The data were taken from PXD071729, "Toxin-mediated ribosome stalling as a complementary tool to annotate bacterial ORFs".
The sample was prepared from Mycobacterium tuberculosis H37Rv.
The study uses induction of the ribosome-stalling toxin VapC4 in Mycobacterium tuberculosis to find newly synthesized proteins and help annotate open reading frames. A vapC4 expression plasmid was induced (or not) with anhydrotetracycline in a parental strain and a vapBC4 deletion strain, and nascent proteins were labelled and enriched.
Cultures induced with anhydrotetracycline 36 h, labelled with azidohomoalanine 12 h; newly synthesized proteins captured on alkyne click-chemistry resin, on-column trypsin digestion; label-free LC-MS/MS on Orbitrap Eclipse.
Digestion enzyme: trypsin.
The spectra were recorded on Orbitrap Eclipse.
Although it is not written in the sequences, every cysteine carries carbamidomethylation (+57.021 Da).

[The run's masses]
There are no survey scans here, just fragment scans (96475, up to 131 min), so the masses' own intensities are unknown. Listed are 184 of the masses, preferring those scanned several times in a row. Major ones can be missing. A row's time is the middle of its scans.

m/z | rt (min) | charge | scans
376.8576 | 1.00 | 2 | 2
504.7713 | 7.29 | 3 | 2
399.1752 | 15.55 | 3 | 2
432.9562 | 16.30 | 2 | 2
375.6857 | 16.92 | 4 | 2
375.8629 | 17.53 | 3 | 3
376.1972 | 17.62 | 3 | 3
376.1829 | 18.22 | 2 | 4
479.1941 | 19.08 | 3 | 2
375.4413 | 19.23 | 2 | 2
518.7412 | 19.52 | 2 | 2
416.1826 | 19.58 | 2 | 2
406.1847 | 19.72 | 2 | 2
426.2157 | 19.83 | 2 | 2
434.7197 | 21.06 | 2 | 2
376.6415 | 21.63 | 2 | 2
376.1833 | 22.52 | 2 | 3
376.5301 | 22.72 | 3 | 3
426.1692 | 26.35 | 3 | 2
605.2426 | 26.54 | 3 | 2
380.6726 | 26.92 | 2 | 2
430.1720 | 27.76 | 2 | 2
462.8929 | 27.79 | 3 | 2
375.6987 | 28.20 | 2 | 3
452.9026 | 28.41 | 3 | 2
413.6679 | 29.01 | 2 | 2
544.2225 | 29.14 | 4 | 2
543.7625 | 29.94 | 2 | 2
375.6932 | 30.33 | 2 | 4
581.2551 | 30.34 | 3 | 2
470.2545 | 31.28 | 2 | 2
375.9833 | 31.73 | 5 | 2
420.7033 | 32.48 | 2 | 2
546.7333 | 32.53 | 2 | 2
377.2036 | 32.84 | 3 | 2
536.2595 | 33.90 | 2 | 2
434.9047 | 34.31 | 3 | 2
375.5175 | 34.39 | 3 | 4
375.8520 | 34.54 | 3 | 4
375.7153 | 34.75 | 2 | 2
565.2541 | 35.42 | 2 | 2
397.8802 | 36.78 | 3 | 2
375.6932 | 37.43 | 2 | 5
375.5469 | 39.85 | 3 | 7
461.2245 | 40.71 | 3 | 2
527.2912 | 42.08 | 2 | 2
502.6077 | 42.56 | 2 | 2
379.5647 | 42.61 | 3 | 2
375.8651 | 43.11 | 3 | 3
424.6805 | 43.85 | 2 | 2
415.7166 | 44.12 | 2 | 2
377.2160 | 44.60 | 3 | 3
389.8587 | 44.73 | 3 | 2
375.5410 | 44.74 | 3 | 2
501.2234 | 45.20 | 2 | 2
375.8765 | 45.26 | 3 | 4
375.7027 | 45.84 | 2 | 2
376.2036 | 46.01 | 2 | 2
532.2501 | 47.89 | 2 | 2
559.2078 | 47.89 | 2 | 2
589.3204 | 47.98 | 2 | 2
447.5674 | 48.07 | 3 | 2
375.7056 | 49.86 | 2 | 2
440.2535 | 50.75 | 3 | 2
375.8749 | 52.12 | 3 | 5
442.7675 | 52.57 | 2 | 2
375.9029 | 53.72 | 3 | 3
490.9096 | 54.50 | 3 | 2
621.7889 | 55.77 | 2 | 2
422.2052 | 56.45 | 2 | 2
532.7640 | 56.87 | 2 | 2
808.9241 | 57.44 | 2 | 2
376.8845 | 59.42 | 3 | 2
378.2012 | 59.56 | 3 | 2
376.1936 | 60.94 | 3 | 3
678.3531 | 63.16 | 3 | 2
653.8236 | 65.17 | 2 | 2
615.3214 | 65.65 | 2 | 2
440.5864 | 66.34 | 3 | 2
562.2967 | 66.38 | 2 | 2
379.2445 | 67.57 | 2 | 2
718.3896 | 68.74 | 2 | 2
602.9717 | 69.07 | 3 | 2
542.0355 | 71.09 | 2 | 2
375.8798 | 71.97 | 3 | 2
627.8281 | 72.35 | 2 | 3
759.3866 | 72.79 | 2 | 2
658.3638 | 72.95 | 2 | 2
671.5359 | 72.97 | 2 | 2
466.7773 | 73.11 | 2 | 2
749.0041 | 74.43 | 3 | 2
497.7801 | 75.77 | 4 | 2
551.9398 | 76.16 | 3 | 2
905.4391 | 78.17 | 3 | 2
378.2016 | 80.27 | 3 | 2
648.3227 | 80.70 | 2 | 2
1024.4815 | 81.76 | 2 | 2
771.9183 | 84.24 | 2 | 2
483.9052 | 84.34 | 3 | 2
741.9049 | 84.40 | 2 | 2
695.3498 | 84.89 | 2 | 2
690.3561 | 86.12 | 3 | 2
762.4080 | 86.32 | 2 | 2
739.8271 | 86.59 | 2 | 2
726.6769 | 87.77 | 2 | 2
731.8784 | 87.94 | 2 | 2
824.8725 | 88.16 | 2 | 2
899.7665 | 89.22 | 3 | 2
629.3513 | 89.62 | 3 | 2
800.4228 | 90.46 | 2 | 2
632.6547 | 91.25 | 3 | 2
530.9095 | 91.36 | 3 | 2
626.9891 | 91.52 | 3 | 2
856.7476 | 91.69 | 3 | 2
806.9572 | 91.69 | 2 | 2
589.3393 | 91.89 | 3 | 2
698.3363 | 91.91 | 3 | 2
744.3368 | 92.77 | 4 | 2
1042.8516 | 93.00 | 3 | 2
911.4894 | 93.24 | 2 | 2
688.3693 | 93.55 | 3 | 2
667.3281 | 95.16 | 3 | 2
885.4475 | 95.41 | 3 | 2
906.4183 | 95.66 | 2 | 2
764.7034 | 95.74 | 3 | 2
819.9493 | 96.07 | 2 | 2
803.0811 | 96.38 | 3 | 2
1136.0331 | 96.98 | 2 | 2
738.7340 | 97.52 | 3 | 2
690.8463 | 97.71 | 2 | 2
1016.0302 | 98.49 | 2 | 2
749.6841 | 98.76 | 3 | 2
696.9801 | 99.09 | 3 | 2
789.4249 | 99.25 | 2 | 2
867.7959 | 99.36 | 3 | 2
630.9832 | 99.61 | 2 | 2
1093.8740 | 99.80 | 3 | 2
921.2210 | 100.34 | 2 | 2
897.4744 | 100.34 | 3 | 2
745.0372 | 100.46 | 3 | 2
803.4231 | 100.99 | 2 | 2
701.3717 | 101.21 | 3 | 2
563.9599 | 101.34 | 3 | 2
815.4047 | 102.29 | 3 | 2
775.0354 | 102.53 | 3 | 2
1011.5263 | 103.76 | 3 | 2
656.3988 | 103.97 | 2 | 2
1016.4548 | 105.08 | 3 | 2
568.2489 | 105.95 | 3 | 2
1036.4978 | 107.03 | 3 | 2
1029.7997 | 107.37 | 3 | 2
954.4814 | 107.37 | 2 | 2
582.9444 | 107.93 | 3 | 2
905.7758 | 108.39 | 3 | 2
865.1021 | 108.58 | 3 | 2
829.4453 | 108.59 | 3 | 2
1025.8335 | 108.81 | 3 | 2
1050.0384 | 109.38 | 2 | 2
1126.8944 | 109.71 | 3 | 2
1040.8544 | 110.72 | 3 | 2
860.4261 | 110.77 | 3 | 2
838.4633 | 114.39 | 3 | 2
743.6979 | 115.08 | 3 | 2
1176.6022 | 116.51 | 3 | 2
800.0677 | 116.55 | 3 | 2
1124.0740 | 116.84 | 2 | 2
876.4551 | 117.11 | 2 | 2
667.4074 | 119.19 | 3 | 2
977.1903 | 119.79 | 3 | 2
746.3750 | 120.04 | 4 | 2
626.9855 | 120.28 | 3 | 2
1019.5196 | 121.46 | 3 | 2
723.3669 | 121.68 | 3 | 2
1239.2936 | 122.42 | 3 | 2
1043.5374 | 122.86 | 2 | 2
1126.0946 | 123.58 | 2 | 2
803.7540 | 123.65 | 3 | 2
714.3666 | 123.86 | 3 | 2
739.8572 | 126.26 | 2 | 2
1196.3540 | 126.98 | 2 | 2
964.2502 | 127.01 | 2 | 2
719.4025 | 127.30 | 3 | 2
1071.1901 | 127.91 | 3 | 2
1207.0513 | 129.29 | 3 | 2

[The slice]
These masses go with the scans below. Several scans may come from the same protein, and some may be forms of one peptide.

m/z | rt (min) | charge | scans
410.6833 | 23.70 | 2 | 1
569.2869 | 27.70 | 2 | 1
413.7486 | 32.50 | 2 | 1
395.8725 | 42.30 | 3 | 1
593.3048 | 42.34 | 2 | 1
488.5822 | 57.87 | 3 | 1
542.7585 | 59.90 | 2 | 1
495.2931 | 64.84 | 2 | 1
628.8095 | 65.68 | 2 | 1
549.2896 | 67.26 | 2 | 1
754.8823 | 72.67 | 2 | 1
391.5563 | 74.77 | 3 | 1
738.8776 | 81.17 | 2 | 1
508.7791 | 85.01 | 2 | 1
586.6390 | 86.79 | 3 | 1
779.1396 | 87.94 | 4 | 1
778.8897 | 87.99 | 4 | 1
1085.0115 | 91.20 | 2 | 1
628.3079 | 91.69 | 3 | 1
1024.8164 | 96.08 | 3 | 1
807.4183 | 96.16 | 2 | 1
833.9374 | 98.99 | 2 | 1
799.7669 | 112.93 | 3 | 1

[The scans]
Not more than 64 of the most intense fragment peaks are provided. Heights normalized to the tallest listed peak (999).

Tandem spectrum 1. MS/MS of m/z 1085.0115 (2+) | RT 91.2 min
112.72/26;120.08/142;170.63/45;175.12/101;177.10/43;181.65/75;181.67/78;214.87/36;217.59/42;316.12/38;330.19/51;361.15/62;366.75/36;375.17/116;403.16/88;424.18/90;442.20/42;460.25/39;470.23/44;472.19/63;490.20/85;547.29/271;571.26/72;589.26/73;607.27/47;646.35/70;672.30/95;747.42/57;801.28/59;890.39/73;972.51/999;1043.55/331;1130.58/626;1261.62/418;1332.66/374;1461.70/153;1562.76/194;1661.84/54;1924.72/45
Assignments: y1 175.12, y4 460.25, y5 547.29, y6 646.35, y9 972.51, y10 1043.55, y11 1130.58, y12 1261.62, y13 1332.66, y14 1461.70, y15 1562.76, y16 1661.84, b6 607.27, b4-H2O 403.16, b5-H2O 490.20, b6-H2O 589.26, b9-H2O 890.39, imm(F) 120.08
Best match: ESGFSVTEAMSAPQTVSGIDR - very high, 99%
Source protein: Mycolipanoate synthase (msl3, A0A089QRB9)

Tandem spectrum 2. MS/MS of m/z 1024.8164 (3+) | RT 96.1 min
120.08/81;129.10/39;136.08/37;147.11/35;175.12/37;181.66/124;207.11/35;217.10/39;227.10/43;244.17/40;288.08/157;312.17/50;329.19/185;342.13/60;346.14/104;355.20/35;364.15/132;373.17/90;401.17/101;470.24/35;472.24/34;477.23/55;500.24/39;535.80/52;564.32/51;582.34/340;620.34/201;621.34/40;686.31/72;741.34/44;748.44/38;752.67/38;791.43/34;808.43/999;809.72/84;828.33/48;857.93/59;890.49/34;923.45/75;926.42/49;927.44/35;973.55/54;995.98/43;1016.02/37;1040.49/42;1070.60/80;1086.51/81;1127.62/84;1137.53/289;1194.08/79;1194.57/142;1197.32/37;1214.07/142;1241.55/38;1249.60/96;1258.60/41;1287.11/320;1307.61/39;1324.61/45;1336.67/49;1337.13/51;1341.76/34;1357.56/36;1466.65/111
Assignments: y1 175.12, y3 329.19, y6 582.34, y8 808.43, y9 923.45, y10 1086.51, y11 1249.60, y17^2 995.98, y20^2 1137.53, y21^2 1194.08, y22^2 1258.60, y23^2 1287.11, b3 288.08, b4 401.17, b5 500.24, b7 686.31, y3-NH3 312.17, a4 373.17, a5 472.24, int(PE) 227.10, int(DPE) 342.13, int(PADRWD) 741.34, imm(Y) 136.08
Best match: GDDLVGEIPADRWDANVYYDPEPGVPGR - very high, 99%
Source protein: Mycolipanoate synthase (msl3, A0A089QRB9)

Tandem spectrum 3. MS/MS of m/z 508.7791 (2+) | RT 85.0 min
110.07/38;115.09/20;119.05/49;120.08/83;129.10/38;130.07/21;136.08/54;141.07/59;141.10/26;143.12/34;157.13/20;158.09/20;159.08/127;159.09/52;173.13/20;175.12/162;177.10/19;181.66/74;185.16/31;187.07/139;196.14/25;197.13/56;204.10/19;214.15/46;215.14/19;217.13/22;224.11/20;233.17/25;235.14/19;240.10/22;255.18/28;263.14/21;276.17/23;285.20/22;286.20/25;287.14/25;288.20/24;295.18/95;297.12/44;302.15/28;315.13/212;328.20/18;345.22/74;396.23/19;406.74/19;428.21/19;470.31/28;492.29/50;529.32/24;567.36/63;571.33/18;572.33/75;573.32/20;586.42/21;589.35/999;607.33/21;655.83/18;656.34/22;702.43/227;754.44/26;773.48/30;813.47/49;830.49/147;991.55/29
Assignments: y1 175.12, y2 288.20, y3 345.22, y4 492.29, y5 589.35, y5^2 295.18, y6 702.43, y7 830.49, b2 187.07, b3 315.13, b4 428.21, y1-NH3 158.09, y3-NH3 328.20, y5-NH3 572.33, y7-NH3 813.47, b3-H2O 297.12, a2 159.08, a3 287.14, int(PFG) 302.15, imm(F) 120.08
Best match: GEQLPFGLR - very high, 99%
Source protein: Mycolipanoate synthase (msl3, A0A089QRB9)

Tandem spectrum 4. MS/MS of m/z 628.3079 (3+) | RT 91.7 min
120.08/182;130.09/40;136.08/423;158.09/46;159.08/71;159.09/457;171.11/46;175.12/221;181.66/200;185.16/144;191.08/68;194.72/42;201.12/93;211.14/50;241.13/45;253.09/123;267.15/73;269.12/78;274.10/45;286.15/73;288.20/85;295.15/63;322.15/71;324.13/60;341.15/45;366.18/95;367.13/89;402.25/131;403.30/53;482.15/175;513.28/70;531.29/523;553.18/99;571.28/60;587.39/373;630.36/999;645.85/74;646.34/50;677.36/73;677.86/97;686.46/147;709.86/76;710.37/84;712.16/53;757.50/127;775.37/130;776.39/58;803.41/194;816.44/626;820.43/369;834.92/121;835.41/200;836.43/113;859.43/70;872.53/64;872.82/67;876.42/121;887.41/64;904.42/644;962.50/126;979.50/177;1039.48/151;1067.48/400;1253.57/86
Assignments: y1 175.12, y2 288.20, y3 402.25, y4 531.29, y5 630.36, y6 816.44, y7 979.50, b2 286.15, b7 775.37, b8 904.42, b9 1067.48, b10 1253.57, y1-NH3 158.09, y4-H2O 513.28, b2-NH3 269.12, b3-NH3 366.18, a8 876.42, int(TG) 159.08, imm(F) 120.08, imm(Y) 136.08, imm(W) 159.09
Best match: ERPSFTGEYWVENLR - very high, 99%
Source protein: Mycolipanoate synthase (msl3, A0A089QRB9)

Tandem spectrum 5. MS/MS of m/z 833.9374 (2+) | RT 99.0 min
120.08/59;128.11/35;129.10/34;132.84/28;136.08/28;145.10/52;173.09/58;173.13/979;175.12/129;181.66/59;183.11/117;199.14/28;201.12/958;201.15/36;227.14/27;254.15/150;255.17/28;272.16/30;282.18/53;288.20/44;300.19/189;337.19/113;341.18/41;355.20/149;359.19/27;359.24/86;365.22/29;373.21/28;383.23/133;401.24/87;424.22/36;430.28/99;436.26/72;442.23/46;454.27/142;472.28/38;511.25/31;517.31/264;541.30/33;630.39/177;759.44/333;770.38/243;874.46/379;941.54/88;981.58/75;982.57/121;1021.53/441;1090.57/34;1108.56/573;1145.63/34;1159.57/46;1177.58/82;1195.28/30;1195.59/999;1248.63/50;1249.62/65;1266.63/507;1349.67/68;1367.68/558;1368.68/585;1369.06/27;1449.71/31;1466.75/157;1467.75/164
Assignments: y1 175.12, y2 288.20, y3 359.24, y4 430.28, y5 517.31, y6 630.39, y7 759.44, y8 874.46, y9 1021.53, y10 1108.56, y11 1195.59, y12 1266.63, y13 1367.68, y14 1466.75, b2 201.12, b3 300.19, b4 401.24, b5 472.28, y11-H2O 1177.58, y12-H2O 1248.63, y13-H2O 1349.67, y14-NH3 1449.71, b2-H2O 183.11, b3-H2O 282.18, b4-H2O 383.23, b5-H2O 454.27, b6-H2O 541.30, a2 173.13, int(TA-CO) 145.10, int(TA) 173.09, int(VV) 199.14, int(VTAS) 359.19, imm(F) 120.08, y12-H2O iso1 1249.62, y13 iso1 1368.68, y14 iso1 1467.75
Best match: TVVTASSFDELSAALR - very high, 99%
Source protein: Mycolipanoate synthase (msl3, A0A089QRB9)

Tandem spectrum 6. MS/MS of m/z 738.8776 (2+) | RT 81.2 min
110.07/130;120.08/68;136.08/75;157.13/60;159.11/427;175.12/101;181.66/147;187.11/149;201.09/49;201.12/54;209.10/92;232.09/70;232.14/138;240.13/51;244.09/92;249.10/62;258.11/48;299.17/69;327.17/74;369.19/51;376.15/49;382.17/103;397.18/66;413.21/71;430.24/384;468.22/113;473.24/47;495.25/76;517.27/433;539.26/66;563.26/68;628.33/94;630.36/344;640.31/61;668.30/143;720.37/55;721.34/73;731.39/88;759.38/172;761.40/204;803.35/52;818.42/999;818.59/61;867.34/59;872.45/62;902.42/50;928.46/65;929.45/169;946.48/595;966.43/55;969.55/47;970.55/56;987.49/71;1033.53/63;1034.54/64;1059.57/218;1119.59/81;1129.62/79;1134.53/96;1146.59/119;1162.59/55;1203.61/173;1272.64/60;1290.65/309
Assignments: y1 175.12, y2 232.14, y4 430.24, y5 517.27, y6 630.36, y7 761.40, y8 818.42, y9 946.48, y10 1059.57, y11 1146.59, y12 1203.61, y13 1290.65, b2 187.11, y4-NH3 413.21, y9-H2O 928.46, y9-NH3 929.45, y13-H2O 1272.64, a2 159.11, int(SL) 201.12, int(SGS) 232.09, int(LQG) 299.17
Best match: SVSGSLQGMLSPTGR - very high, 99%
Source protein: Mycolipanoate synthase (msl3, A0A089QRB9)

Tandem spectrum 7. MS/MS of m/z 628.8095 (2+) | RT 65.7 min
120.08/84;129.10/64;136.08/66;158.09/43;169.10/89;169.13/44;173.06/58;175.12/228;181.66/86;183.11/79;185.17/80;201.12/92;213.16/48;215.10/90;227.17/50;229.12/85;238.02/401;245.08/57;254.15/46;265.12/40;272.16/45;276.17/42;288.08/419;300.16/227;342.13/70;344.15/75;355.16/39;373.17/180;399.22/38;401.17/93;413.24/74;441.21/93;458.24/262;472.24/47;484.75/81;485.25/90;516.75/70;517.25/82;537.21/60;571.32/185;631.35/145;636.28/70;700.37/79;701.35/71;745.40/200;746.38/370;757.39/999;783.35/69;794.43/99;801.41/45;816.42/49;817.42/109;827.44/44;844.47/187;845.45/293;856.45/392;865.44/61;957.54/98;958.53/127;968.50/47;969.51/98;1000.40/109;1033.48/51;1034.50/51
Relative to scan 2, this peptide measures about 1815.82 Da lighter. Recurring here: scan 2's b3, b4 and y1.
Assignments: y1 175.12, y4 458.24, y5 571.32, y6 700.37, y7 757.39, y8 856.45, b2 173.06, b3 288.08, b4 401.17, y1-NH3 158.09, y4-NH3 441.21, a4 373.17, int(DDL) 344.15, int(LVGE) 399.22
Best match: GDDLVGEIPADR - very high, 99%
Source protein: Mycolipanoate synthase (msl3, A0A089QRB9)
Looks chimeric with: ADILVNNAGITR, charge 2, m/z 628.85; its peaks: y2 276.17, b3 300.16, b4 413.24, y6 631.35, y7 745.40, y8 844.47

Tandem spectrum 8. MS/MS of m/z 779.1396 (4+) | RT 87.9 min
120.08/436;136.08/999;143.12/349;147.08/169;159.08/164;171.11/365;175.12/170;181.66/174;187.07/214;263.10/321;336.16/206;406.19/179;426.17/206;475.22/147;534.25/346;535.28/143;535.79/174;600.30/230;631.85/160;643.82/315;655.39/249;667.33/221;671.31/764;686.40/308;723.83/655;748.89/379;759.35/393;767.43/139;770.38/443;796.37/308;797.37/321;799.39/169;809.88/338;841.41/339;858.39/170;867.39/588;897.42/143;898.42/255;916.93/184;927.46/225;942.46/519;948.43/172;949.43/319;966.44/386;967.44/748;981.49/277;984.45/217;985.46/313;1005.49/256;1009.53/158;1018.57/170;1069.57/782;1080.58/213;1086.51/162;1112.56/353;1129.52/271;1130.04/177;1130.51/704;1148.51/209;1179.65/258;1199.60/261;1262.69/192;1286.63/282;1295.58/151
Assignments: y1 175.12, y3 406.19, y4 534.25, y5 671.31, y5^2 336.16, y6 770.38, y7 841.41, y8 942.46, y10 1112.56, y11 1199.60, y11^2 600.30, y12 1286.63, y12^2 643.82, y13^2 723.83, y14^2 759.35, y15^2 809.88, y16^2 867.39, y17^2 916.93, y18^2 967.44, y28^3 981.49, b2 171.11, b11 1080.58, b12 1179.65, y16-H2O^2 858.39, b13-H2O 1262.69, b13-H2O^2 631.85, a2 143.12, imm(Y) 136.08
Best match: VAYTLGLHGPAVTVDTACSSGLTAVHQACR with an M+1 precursor - very high, 99%
Source protein: Mycolipanoate synthase (msl3, A0A089QRB9)

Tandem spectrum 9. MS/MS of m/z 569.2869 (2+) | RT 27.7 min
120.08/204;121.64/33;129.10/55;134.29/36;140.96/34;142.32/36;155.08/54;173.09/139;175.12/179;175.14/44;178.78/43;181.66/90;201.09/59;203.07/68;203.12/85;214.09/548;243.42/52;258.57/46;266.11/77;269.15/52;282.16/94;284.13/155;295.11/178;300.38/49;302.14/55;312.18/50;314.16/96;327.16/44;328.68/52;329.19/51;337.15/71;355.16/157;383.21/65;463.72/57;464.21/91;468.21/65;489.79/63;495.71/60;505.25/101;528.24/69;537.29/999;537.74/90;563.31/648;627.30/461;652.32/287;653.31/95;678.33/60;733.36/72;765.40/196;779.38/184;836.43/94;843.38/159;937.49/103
Assignments: y1 175.12, y2 312.18, y4 537.29, y5 652.32, y6 765.40, y6^2 383.21, y7 836.43, y8 937.49, b2 201.09, b3 302.14, b3-H2O 284.13, b4-H2O 355.16, a2 173.09
Best match: EATAIDPQHR - very high, 99%
Source protein: Mycolipanoate synthase (msl3, A0A089QRB9)

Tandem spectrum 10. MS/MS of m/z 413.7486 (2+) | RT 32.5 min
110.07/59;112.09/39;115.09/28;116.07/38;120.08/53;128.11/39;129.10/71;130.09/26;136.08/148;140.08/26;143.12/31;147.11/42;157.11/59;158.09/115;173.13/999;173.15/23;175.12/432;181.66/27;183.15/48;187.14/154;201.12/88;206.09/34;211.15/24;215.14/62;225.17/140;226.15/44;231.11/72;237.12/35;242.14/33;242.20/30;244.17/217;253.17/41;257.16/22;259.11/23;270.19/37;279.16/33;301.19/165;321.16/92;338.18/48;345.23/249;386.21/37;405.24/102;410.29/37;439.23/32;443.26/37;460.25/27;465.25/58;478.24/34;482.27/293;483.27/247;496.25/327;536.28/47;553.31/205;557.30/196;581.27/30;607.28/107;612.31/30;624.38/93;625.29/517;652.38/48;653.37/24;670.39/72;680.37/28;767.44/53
Assignments: y1 175.12, y3 345.23, y4 460.25, y5 557.30, y5^2 279.16, y6 670.39, b2 270.19, b4 482.27, b5 553.31, b6 652.38, y1-H2O 157.11, y1-NH3 158.09, y2-NH3 257.16, b2-NH3 253.17, b4-NH3 465.25, b5-NH3 536.28, a2 242.20, a6 624.38, parent-NH3^2 405.24, imm(R-NH3) 112.09
Best match: RLPDAVR - very high, 99%
Source protein: Mycolipanoate synthase (msl3, A0A089QRB9)

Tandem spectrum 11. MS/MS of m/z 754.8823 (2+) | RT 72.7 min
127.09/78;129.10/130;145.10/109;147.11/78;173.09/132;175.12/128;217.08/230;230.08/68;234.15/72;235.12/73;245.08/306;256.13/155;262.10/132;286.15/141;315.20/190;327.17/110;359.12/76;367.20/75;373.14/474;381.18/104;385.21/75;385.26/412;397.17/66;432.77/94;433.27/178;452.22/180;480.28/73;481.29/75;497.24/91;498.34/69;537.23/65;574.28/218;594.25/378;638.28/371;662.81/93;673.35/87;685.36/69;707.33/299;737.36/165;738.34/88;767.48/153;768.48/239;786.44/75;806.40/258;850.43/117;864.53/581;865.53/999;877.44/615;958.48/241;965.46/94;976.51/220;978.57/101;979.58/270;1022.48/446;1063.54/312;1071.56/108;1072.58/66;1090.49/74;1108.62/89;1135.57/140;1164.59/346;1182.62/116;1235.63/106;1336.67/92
Assignments: y1 175.12, y4 537.23, y5 594.25, y6 707.33, y7 806.40, y8 877.44, y9 976.51, y10 1063.54, y11 1164.59, y12 1235.63, y13 1336.67, b2 173.09, y11-NH3^2 574.28, b3-H2O 256.13, b4-H2O 327.17, a2 145.10
Best match: TATATSVAVIGMACR - very high, 99%
Source protein: Mycolipanoate synthase (msl3, A0A089QRB9)
Looks chimeric with: DEQIGDLVGEAM[Oxidation]SK, charge 2, m/z 754.35; its peaks: y1 147.11, y2 234.15, b2 245.08, b3 373.14, y3 381.18, y4 452.22, y6 638.28, y7 737.36, y8 850.43, y9 965.46, y10 1022.48, y11 1135.57

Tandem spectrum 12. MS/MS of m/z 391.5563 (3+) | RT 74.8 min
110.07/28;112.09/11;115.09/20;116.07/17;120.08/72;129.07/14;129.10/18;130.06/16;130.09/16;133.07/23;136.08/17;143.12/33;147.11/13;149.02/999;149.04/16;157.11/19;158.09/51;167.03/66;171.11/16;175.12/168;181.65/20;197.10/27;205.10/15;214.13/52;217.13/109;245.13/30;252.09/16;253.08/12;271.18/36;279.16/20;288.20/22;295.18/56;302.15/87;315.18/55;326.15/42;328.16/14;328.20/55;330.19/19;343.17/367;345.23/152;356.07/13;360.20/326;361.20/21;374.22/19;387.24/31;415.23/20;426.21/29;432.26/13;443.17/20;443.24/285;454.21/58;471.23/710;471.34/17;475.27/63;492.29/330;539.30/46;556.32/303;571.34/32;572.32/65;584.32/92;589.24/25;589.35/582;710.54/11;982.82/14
Relative to scan 3, this peptide measures about 156.10 Da heavier. The peaks in common include scan 3's y1, y2, y3, y4, y5 and y5^2. Shifted by that mass: that scan's b2 to 343.17 (b3 here), b3 to 471.23 (b4 here), b4 to 584.32 (b5 here).
Assignments: y1 175.12, y2 288.20, y3 345.23, y4 492.29, y5 589.35, y5^2 295.18, b2 214.13, b3 343.17, b4 471.23, b5 584.32, b8^2 443.24, y1-H2O 157.11, y1-NH3 158.09, y2-NH3 271.18, y3-NH3 328.20, y4-NH3 475.27, y5-NH3 572.32, b2-NH3 197.10, b3-NH3 326.15, b4-NH3 454.21, a3 315.18, a5 556.32, int(GL-CO) 143.12, int(GL) 171.11, int(FG) 205.10, int(PF-CO) 217.13, int(PF) 245.13, int(PFG) 302.15, int(LPFG) 415.23, imm(R-NH3) 112.09, imm(F) 120.08
Best match: RGEQLPFGLR - very high, 99%
Source protein: Mycolipanoate synthase (msl3, A0A089QRB9)

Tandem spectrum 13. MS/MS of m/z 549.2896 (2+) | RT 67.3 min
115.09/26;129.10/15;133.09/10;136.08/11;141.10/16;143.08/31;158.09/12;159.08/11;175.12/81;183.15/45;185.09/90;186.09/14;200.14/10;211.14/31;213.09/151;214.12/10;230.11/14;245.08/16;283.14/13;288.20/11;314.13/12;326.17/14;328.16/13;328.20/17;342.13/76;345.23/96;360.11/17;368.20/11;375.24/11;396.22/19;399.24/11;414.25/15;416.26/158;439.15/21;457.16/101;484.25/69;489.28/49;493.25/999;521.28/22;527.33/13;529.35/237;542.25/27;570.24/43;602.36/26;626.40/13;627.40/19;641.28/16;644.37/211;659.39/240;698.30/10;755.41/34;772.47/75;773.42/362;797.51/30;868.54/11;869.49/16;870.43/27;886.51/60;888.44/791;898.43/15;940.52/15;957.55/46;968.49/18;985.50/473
Assignments: nothing assigned
Best match: no reliable match
A peptide near this m/z would explain some peaks: IPDEDLAGLR, charge 2, m/z 549.79; its peaks: y1 175.12, b2 211.14, y2 288.20, b3 326.17, y3 345.23, y4 416.26, y5 529.35, b5 570.24, y6 644.37, y7 773.42, y8 888.44, y9 985.50

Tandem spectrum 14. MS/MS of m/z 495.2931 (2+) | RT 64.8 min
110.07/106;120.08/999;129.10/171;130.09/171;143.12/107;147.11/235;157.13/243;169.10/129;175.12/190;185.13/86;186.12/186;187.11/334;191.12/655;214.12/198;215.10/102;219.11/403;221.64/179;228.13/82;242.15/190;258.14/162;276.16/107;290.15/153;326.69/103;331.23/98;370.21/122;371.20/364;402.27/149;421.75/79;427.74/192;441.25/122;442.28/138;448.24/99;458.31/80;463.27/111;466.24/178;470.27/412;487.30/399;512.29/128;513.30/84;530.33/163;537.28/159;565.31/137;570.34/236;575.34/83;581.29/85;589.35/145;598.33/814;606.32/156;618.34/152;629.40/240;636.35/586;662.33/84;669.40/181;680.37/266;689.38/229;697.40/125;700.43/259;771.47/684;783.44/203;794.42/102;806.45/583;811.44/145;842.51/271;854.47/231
Assignments: y1 147.11, y3 331.23, y4 402.27, y5 530.33, y6 629.40, y7 700.43, y8 771.47, y9 842.51, y9^2 421.75, b2 219.11, b3 290.15, y1-H2O 129.10, y1-NH3 130.09, y5-NH3 513.30, a2 191.12, int(AAA) 214.12, int(AAV) 242.15, int(AAVQ) 370.21, imm(F) 120.08
Best match: FAAAVQAALK - very high, 99%
Source protein: Mycolipanoate synthase (msl3, A0A089QRB9)
Looks chimeric with: VRDVQVNVDVAGHTVIEK, charge 4, m/z 495.27; its peaks: y2 276.16, b3 371.20, b4 470.27, b5 598.33, b6 697.40, y7 783.44, b7 811.44, y8 854.47

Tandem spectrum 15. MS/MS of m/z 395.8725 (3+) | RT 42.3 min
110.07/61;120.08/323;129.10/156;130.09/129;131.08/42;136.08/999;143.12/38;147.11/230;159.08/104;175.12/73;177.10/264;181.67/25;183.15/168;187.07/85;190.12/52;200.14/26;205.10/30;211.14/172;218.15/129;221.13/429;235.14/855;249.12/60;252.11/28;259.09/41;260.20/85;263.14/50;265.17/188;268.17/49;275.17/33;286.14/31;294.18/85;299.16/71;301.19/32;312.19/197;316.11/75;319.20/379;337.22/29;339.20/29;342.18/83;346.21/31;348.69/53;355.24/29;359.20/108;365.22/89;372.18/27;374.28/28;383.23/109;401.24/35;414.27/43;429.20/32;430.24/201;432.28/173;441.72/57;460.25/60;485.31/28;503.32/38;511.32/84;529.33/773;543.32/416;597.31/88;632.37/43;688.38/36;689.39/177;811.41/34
Assignments: y1 147.11, y2 218.15, y3 275.17, y4 346.21, y5 460.25, y6 597.31, y6^2 299.16, y7^2 348.69, y8 811.41, y9^2 441.72, b2 205.10, y1-H2O 129.10, y1-NH3 130.09, y2-H2O 200.14, a2 177.10, imm(H) 110.07, imm(F) 120.08
Best match: GFVADVHNAGAK - very high, 99%
Source protein: Mycolipanoate synthase (msl3, A0A089QRB9)

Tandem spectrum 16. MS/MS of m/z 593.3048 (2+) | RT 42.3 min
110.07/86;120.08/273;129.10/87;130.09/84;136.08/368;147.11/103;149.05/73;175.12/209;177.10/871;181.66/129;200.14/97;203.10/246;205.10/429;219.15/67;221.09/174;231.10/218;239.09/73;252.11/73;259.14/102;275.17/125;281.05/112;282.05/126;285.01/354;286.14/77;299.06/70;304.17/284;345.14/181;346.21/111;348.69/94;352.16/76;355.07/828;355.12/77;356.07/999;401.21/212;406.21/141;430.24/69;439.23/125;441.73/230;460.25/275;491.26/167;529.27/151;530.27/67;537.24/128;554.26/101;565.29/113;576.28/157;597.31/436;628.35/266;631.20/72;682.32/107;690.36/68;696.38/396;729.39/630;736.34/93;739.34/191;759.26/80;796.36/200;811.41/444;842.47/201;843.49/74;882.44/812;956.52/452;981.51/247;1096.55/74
Same neutral mass as scan 15, at another charge and at about the same time. Recurring here: that scan's y1, y3, y4, y5, y6, y7^2, y8 and y9^2.
Assignments: y1 147.11, y3 275.17, y4 346.21, y5 460.25, y6 597.31, y7 696.38, y7^2 348.69, y8 811.41, y8^2 406.21, y9 882.44, y9^2 441.73, y10 981.51, y10^2 491.26, b2 205.10, b3 304.17, y1-H2O 129.10, y1-NH3 130.09, y2-H2O 200.14, a2 177.10, int(VAD) 286.14, int(DVH) 352.16, imm(H) 110.07, imm(F) 120.08
Best match: GFVADVHNAGAK - very high, 99%
Source protein: Mycolipanoate synthase (msl3, A0A089QRB9)
Looks chimeric with: TENLTVQPER, charge 2, m/z 593.81; its peaks: y1 175.12, b2 231.10, b3 345.14, y3 401.21, y4 529.27, y5 628.35, y6 729.39, y7 842.47, y8 956.52

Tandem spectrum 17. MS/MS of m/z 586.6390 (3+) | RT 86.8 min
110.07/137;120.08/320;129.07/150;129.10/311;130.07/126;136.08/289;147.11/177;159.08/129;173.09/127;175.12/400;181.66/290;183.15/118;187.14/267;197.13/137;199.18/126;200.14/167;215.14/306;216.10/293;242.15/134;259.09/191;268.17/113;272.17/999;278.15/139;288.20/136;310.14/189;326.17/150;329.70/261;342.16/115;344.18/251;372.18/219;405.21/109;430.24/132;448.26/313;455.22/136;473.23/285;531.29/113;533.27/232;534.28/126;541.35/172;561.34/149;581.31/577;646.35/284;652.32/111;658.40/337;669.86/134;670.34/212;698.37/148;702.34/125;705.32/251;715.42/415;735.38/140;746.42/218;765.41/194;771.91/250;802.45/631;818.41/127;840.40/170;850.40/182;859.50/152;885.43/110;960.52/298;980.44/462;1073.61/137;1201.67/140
Assignments: y1 147.11, y2 278.15, y4 448.26, y5 561.34, y6 658.40, y6^2 329.70, y7 715.42, y8 802.45, y10 960.52, y12 1201.67, y13^2 669.86, y14^2 698.37, y15^2 771.91, b2 216.10, b6 670.34, b8 885.43, y1-H2O 129.10, b6-H2O 652.32, int(GPL) 268.17, int(FGH) 342.16, imm(H) 110.07, imm(F) 120.08
Best match: TNFGHLQSASGPLGLMK - very high, 99%
Source protein: Mycolipanoate synthase (msl3, A0A089QRB9)

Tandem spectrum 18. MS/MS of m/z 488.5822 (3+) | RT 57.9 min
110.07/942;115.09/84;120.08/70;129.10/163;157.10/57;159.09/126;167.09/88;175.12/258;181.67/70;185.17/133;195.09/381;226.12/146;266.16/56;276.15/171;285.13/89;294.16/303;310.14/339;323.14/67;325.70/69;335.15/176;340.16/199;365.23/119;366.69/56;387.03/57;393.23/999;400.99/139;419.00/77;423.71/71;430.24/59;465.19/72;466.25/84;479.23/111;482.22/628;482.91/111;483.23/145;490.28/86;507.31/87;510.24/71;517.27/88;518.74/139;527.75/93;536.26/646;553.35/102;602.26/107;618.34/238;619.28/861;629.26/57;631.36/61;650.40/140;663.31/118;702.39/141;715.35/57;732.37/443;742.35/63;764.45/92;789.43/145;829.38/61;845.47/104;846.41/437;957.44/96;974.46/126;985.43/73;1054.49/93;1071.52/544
Assignments: y1 175.12, y2 335.15, y3 482.22, y4 619.28, y4^2 310.14, y6 846.41, y6^2 423.71, y7 974.46, y8 1071.52, y8^2 536.26, b2 195.09, b3 294.16, b4 393.23, b5 490.28, b6 618.34, b7 732.37, b8 845.47, y3-NH3 465.19, y4-NH3 602.26, y6-NH3 829.38, y7-NH3 957.44, y7-NH3^2 479.23, y8-NH3 1054.49, y8-NH3^2 527.75, b3-H2O 276.15, b7-NH3 715.35, a2 167.09, a3 266.16, a4 365.23, parent-NH3^3 482.91, int(GV-CO) 129.10, int(GV) 157.10, int(PQ) 226.12, int(HF) 285.13, int(PQN) 340.16, imm(H) 110.07, imm(F) 120.08
Best match: HGVVPQNLHFCR - very high, 99%
Source protein: Mycolipanoate synthase (msl3, A0A089QRB9)

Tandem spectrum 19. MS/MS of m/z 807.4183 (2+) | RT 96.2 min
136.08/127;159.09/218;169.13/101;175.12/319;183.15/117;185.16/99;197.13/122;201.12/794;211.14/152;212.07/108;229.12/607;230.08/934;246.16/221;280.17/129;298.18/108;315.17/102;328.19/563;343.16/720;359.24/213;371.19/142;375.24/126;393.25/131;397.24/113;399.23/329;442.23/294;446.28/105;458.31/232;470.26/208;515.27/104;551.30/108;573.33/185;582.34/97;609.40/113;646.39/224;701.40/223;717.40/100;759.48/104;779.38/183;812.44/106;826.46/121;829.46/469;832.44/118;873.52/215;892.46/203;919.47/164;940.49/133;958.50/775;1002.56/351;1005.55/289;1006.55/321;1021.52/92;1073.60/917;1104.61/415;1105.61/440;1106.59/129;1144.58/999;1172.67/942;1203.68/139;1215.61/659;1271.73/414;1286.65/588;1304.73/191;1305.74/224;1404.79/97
Assignments: y1 175.12, y2 246.16, y3 359.24, y4 458.31, y5 573.33, y6 701.40, y7 829.46, y8 958.50, y9 1144.58, y10 1215.61, y11 1286.65, b2 229.12, b3 328.19, b4 399.23, b5 470.26, y8-H2O 940.49, a2 201.12, imm(W) 159.09
Best match: DLVAAWEQQDVLAR - very high, 99%
Source protein: Mycolipanoate synthase (msl3, A0A089QRB9)
Looks chimeric with: DNIVVAENLSIASLR, charge 2, m/z 807.45; its peaks: b2 230.08, b3 343.16, y3 375.24, b4 442.23, y4 446.28, y6 646.39, y7 759.48, y8 873.52, y9 1002.56, y10 1073.60, y11 1172.67, y12 1271.73

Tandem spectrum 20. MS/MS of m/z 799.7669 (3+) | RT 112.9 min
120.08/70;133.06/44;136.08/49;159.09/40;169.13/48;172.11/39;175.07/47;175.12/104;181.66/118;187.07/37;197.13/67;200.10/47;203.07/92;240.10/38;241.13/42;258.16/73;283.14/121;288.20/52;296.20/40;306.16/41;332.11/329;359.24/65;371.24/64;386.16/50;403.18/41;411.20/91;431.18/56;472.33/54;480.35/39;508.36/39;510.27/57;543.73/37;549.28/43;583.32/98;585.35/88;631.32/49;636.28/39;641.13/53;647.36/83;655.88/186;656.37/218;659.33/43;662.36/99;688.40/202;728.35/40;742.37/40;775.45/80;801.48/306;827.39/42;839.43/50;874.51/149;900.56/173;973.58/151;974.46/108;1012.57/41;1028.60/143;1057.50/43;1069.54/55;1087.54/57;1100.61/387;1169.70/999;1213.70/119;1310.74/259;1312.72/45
Assignments: y1 175.12, y2 288.20, y3 359.24, y4 472.33, y6 688.40, y7 801.48, y8 900.56, y9 1028.60, y11 1213.70, y12 1310.74, y12^2 655.88, b8 659.33, b11 974.46, b12 1087.54, y12-NH3^2 647.36, b9-H2O 728.35, b12-H2O 1069.54, a8 631.32, int(PGQ) 283.14, int(PGQQ) 411.20, int(PGQQV) 510.27, y12^2 iso1 656.37
Best match: IAGSGAMASVELPGQQVLSELAIR - very high, 99%
Source protein: Mycolipanoate synthase (msl3, A0A089QRB9)

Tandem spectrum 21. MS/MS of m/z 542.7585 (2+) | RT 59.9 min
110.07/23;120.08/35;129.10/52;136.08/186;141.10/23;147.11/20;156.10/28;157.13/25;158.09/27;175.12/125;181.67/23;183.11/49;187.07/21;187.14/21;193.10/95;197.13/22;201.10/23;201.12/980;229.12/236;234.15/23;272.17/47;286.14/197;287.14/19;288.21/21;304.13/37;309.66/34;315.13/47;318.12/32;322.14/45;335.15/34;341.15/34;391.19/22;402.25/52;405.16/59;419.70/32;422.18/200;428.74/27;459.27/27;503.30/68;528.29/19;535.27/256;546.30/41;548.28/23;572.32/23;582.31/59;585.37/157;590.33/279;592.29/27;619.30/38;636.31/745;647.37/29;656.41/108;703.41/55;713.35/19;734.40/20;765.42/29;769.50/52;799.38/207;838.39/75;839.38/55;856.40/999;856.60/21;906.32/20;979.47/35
Assignments: y1 175.12, y2 335.15, y3 422.18, y4 535.27, y5 636.31, y6 799.38, y7 856.40, b2 229.12, b3 286.14, y1-NH3 158.09, y2-NH3 318.12, y3-NH3 405.16, y5-H2O^2 309.66, y6-H2O^2 391.19, y7-H2O 838.39, y7-H2O^2 419.70, a2 201.12, int(GYT-H2O) 304.13, int(GYT) 322.14, imm(Y) 136.08
Best match: DLGYTLSCR - very high, 99%
Source protein: Mycolipanoate synthase (msl3, A0A089QRB9)

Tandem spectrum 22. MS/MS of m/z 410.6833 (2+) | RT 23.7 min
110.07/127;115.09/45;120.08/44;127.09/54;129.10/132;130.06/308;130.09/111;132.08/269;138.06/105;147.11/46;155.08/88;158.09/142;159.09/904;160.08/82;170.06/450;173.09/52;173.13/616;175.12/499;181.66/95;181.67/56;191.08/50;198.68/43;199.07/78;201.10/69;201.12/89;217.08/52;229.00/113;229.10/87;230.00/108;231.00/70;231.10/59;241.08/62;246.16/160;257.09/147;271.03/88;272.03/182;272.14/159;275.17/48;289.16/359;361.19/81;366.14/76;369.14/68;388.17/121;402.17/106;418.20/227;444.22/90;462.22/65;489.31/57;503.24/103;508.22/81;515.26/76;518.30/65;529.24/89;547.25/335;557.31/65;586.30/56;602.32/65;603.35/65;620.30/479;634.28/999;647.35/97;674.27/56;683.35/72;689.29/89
Assignments: nothing assigned
Best match: none found

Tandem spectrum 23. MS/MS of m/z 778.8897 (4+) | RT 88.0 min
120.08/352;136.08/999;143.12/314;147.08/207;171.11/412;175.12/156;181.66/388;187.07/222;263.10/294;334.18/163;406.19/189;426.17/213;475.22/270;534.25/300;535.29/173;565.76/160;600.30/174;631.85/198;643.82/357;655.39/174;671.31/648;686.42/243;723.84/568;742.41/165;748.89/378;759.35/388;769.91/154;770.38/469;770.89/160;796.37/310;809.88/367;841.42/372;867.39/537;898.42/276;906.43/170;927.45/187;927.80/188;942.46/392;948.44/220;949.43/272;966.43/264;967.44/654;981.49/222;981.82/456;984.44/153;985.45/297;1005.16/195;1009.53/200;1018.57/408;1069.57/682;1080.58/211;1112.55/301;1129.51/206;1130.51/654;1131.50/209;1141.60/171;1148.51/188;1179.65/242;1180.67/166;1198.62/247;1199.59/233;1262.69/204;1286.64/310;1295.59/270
Assignments: y1 175.12, y3 406.19, y4 534.25, y5 671.31, y6 770.38, y7 841.42, y8 942.46, y10 1112.55, y11 1199.59, y11^2 600.30, y12 1286.64, y12^2 643.82, y13^2 723.84, y14^2 759.35, y15^2 809.88, y16^2 867.39, y18^2 967.44, y28^3 981.49, y29^3 1005.16, b2 171.11, b3 334.18, b10 1009.53, b11 1080.58, b12 1179.65, b13-H2O 1262.69, b13-H2O^2 631.85, a2 143.12, imm(Y) 136.08, y28^3 iso1 981.82
Best match: VAYTLGLHGPAVTVDTACSSGLTAVHQACR - very high, 99%
Source protein: Mycolipanoate synthase (msl3, A0A089QRB9)

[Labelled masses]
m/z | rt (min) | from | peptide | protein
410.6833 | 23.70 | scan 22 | unassigned | -
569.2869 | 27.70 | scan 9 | EATAIDPQHR | msl3
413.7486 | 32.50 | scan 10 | RLPDAVR | msl3
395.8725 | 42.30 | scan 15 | GFVADVHNAGAK | msl3
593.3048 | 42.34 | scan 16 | GFVADVHNAGAK | msl3
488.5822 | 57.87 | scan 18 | HGVVPQNLHFCR | msl3
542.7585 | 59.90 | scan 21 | DLGYTLSCR | msl3
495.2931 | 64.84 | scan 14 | FAAAVQAALK | msl3
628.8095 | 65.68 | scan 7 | GDDLVGEIPADR | msl3
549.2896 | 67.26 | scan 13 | unassigned | -
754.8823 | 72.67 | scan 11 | TATATSVAVIGMACR | msl3
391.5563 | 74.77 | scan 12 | RGEQLPFGLR | msl3
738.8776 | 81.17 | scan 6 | SVSGSLQGMLSPTGR | msl3
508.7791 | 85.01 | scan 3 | GEQLPFGLR | msl3
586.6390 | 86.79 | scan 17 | TNFGHLQSASGPLGLMK | msl3
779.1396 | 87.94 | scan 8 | VAYTLGLHGPAVTVDTACSSGLTAVHQACR with an M+1 precursor | msl3
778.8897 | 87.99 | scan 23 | VAYTLGLHGPAVTVDTACSSGLTAVHQACR | msl3
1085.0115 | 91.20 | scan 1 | ESGFSVTEAMSAPQTVSGIDR | msl3
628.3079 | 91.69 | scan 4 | ERPSFTGEYWVENLR | msl3
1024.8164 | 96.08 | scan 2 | GDDLVGEIPADRWDANVYYDPEPGVPGR | msl3
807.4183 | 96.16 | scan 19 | DLVAAWEQQDVLAR | msl3
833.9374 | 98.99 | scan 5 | TVVTASSFDELSAALR | msl3
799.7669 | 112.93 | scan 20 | IAGSGAMASVELPGQQVLSELAIR | msl3

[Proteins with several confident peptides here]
- Scans 1, 2, 3, 4, 5, 6, 7, 8, 9, 10, 11, 12, 14, 15, 16, 17, 18, 19, 20, 21 and 23: 19 peptides of Mycolipanoate synthase (msl3, A0A089QRB9). These scans cover residues 3-17, 35-62, 88-97, 161-190, 214-228, 252-258, 345-361, 368-379, 486-494, 502-517, 576-596, 658-681, 708-721, 767-781, 786-795 and 833-854 of its 2085 residues.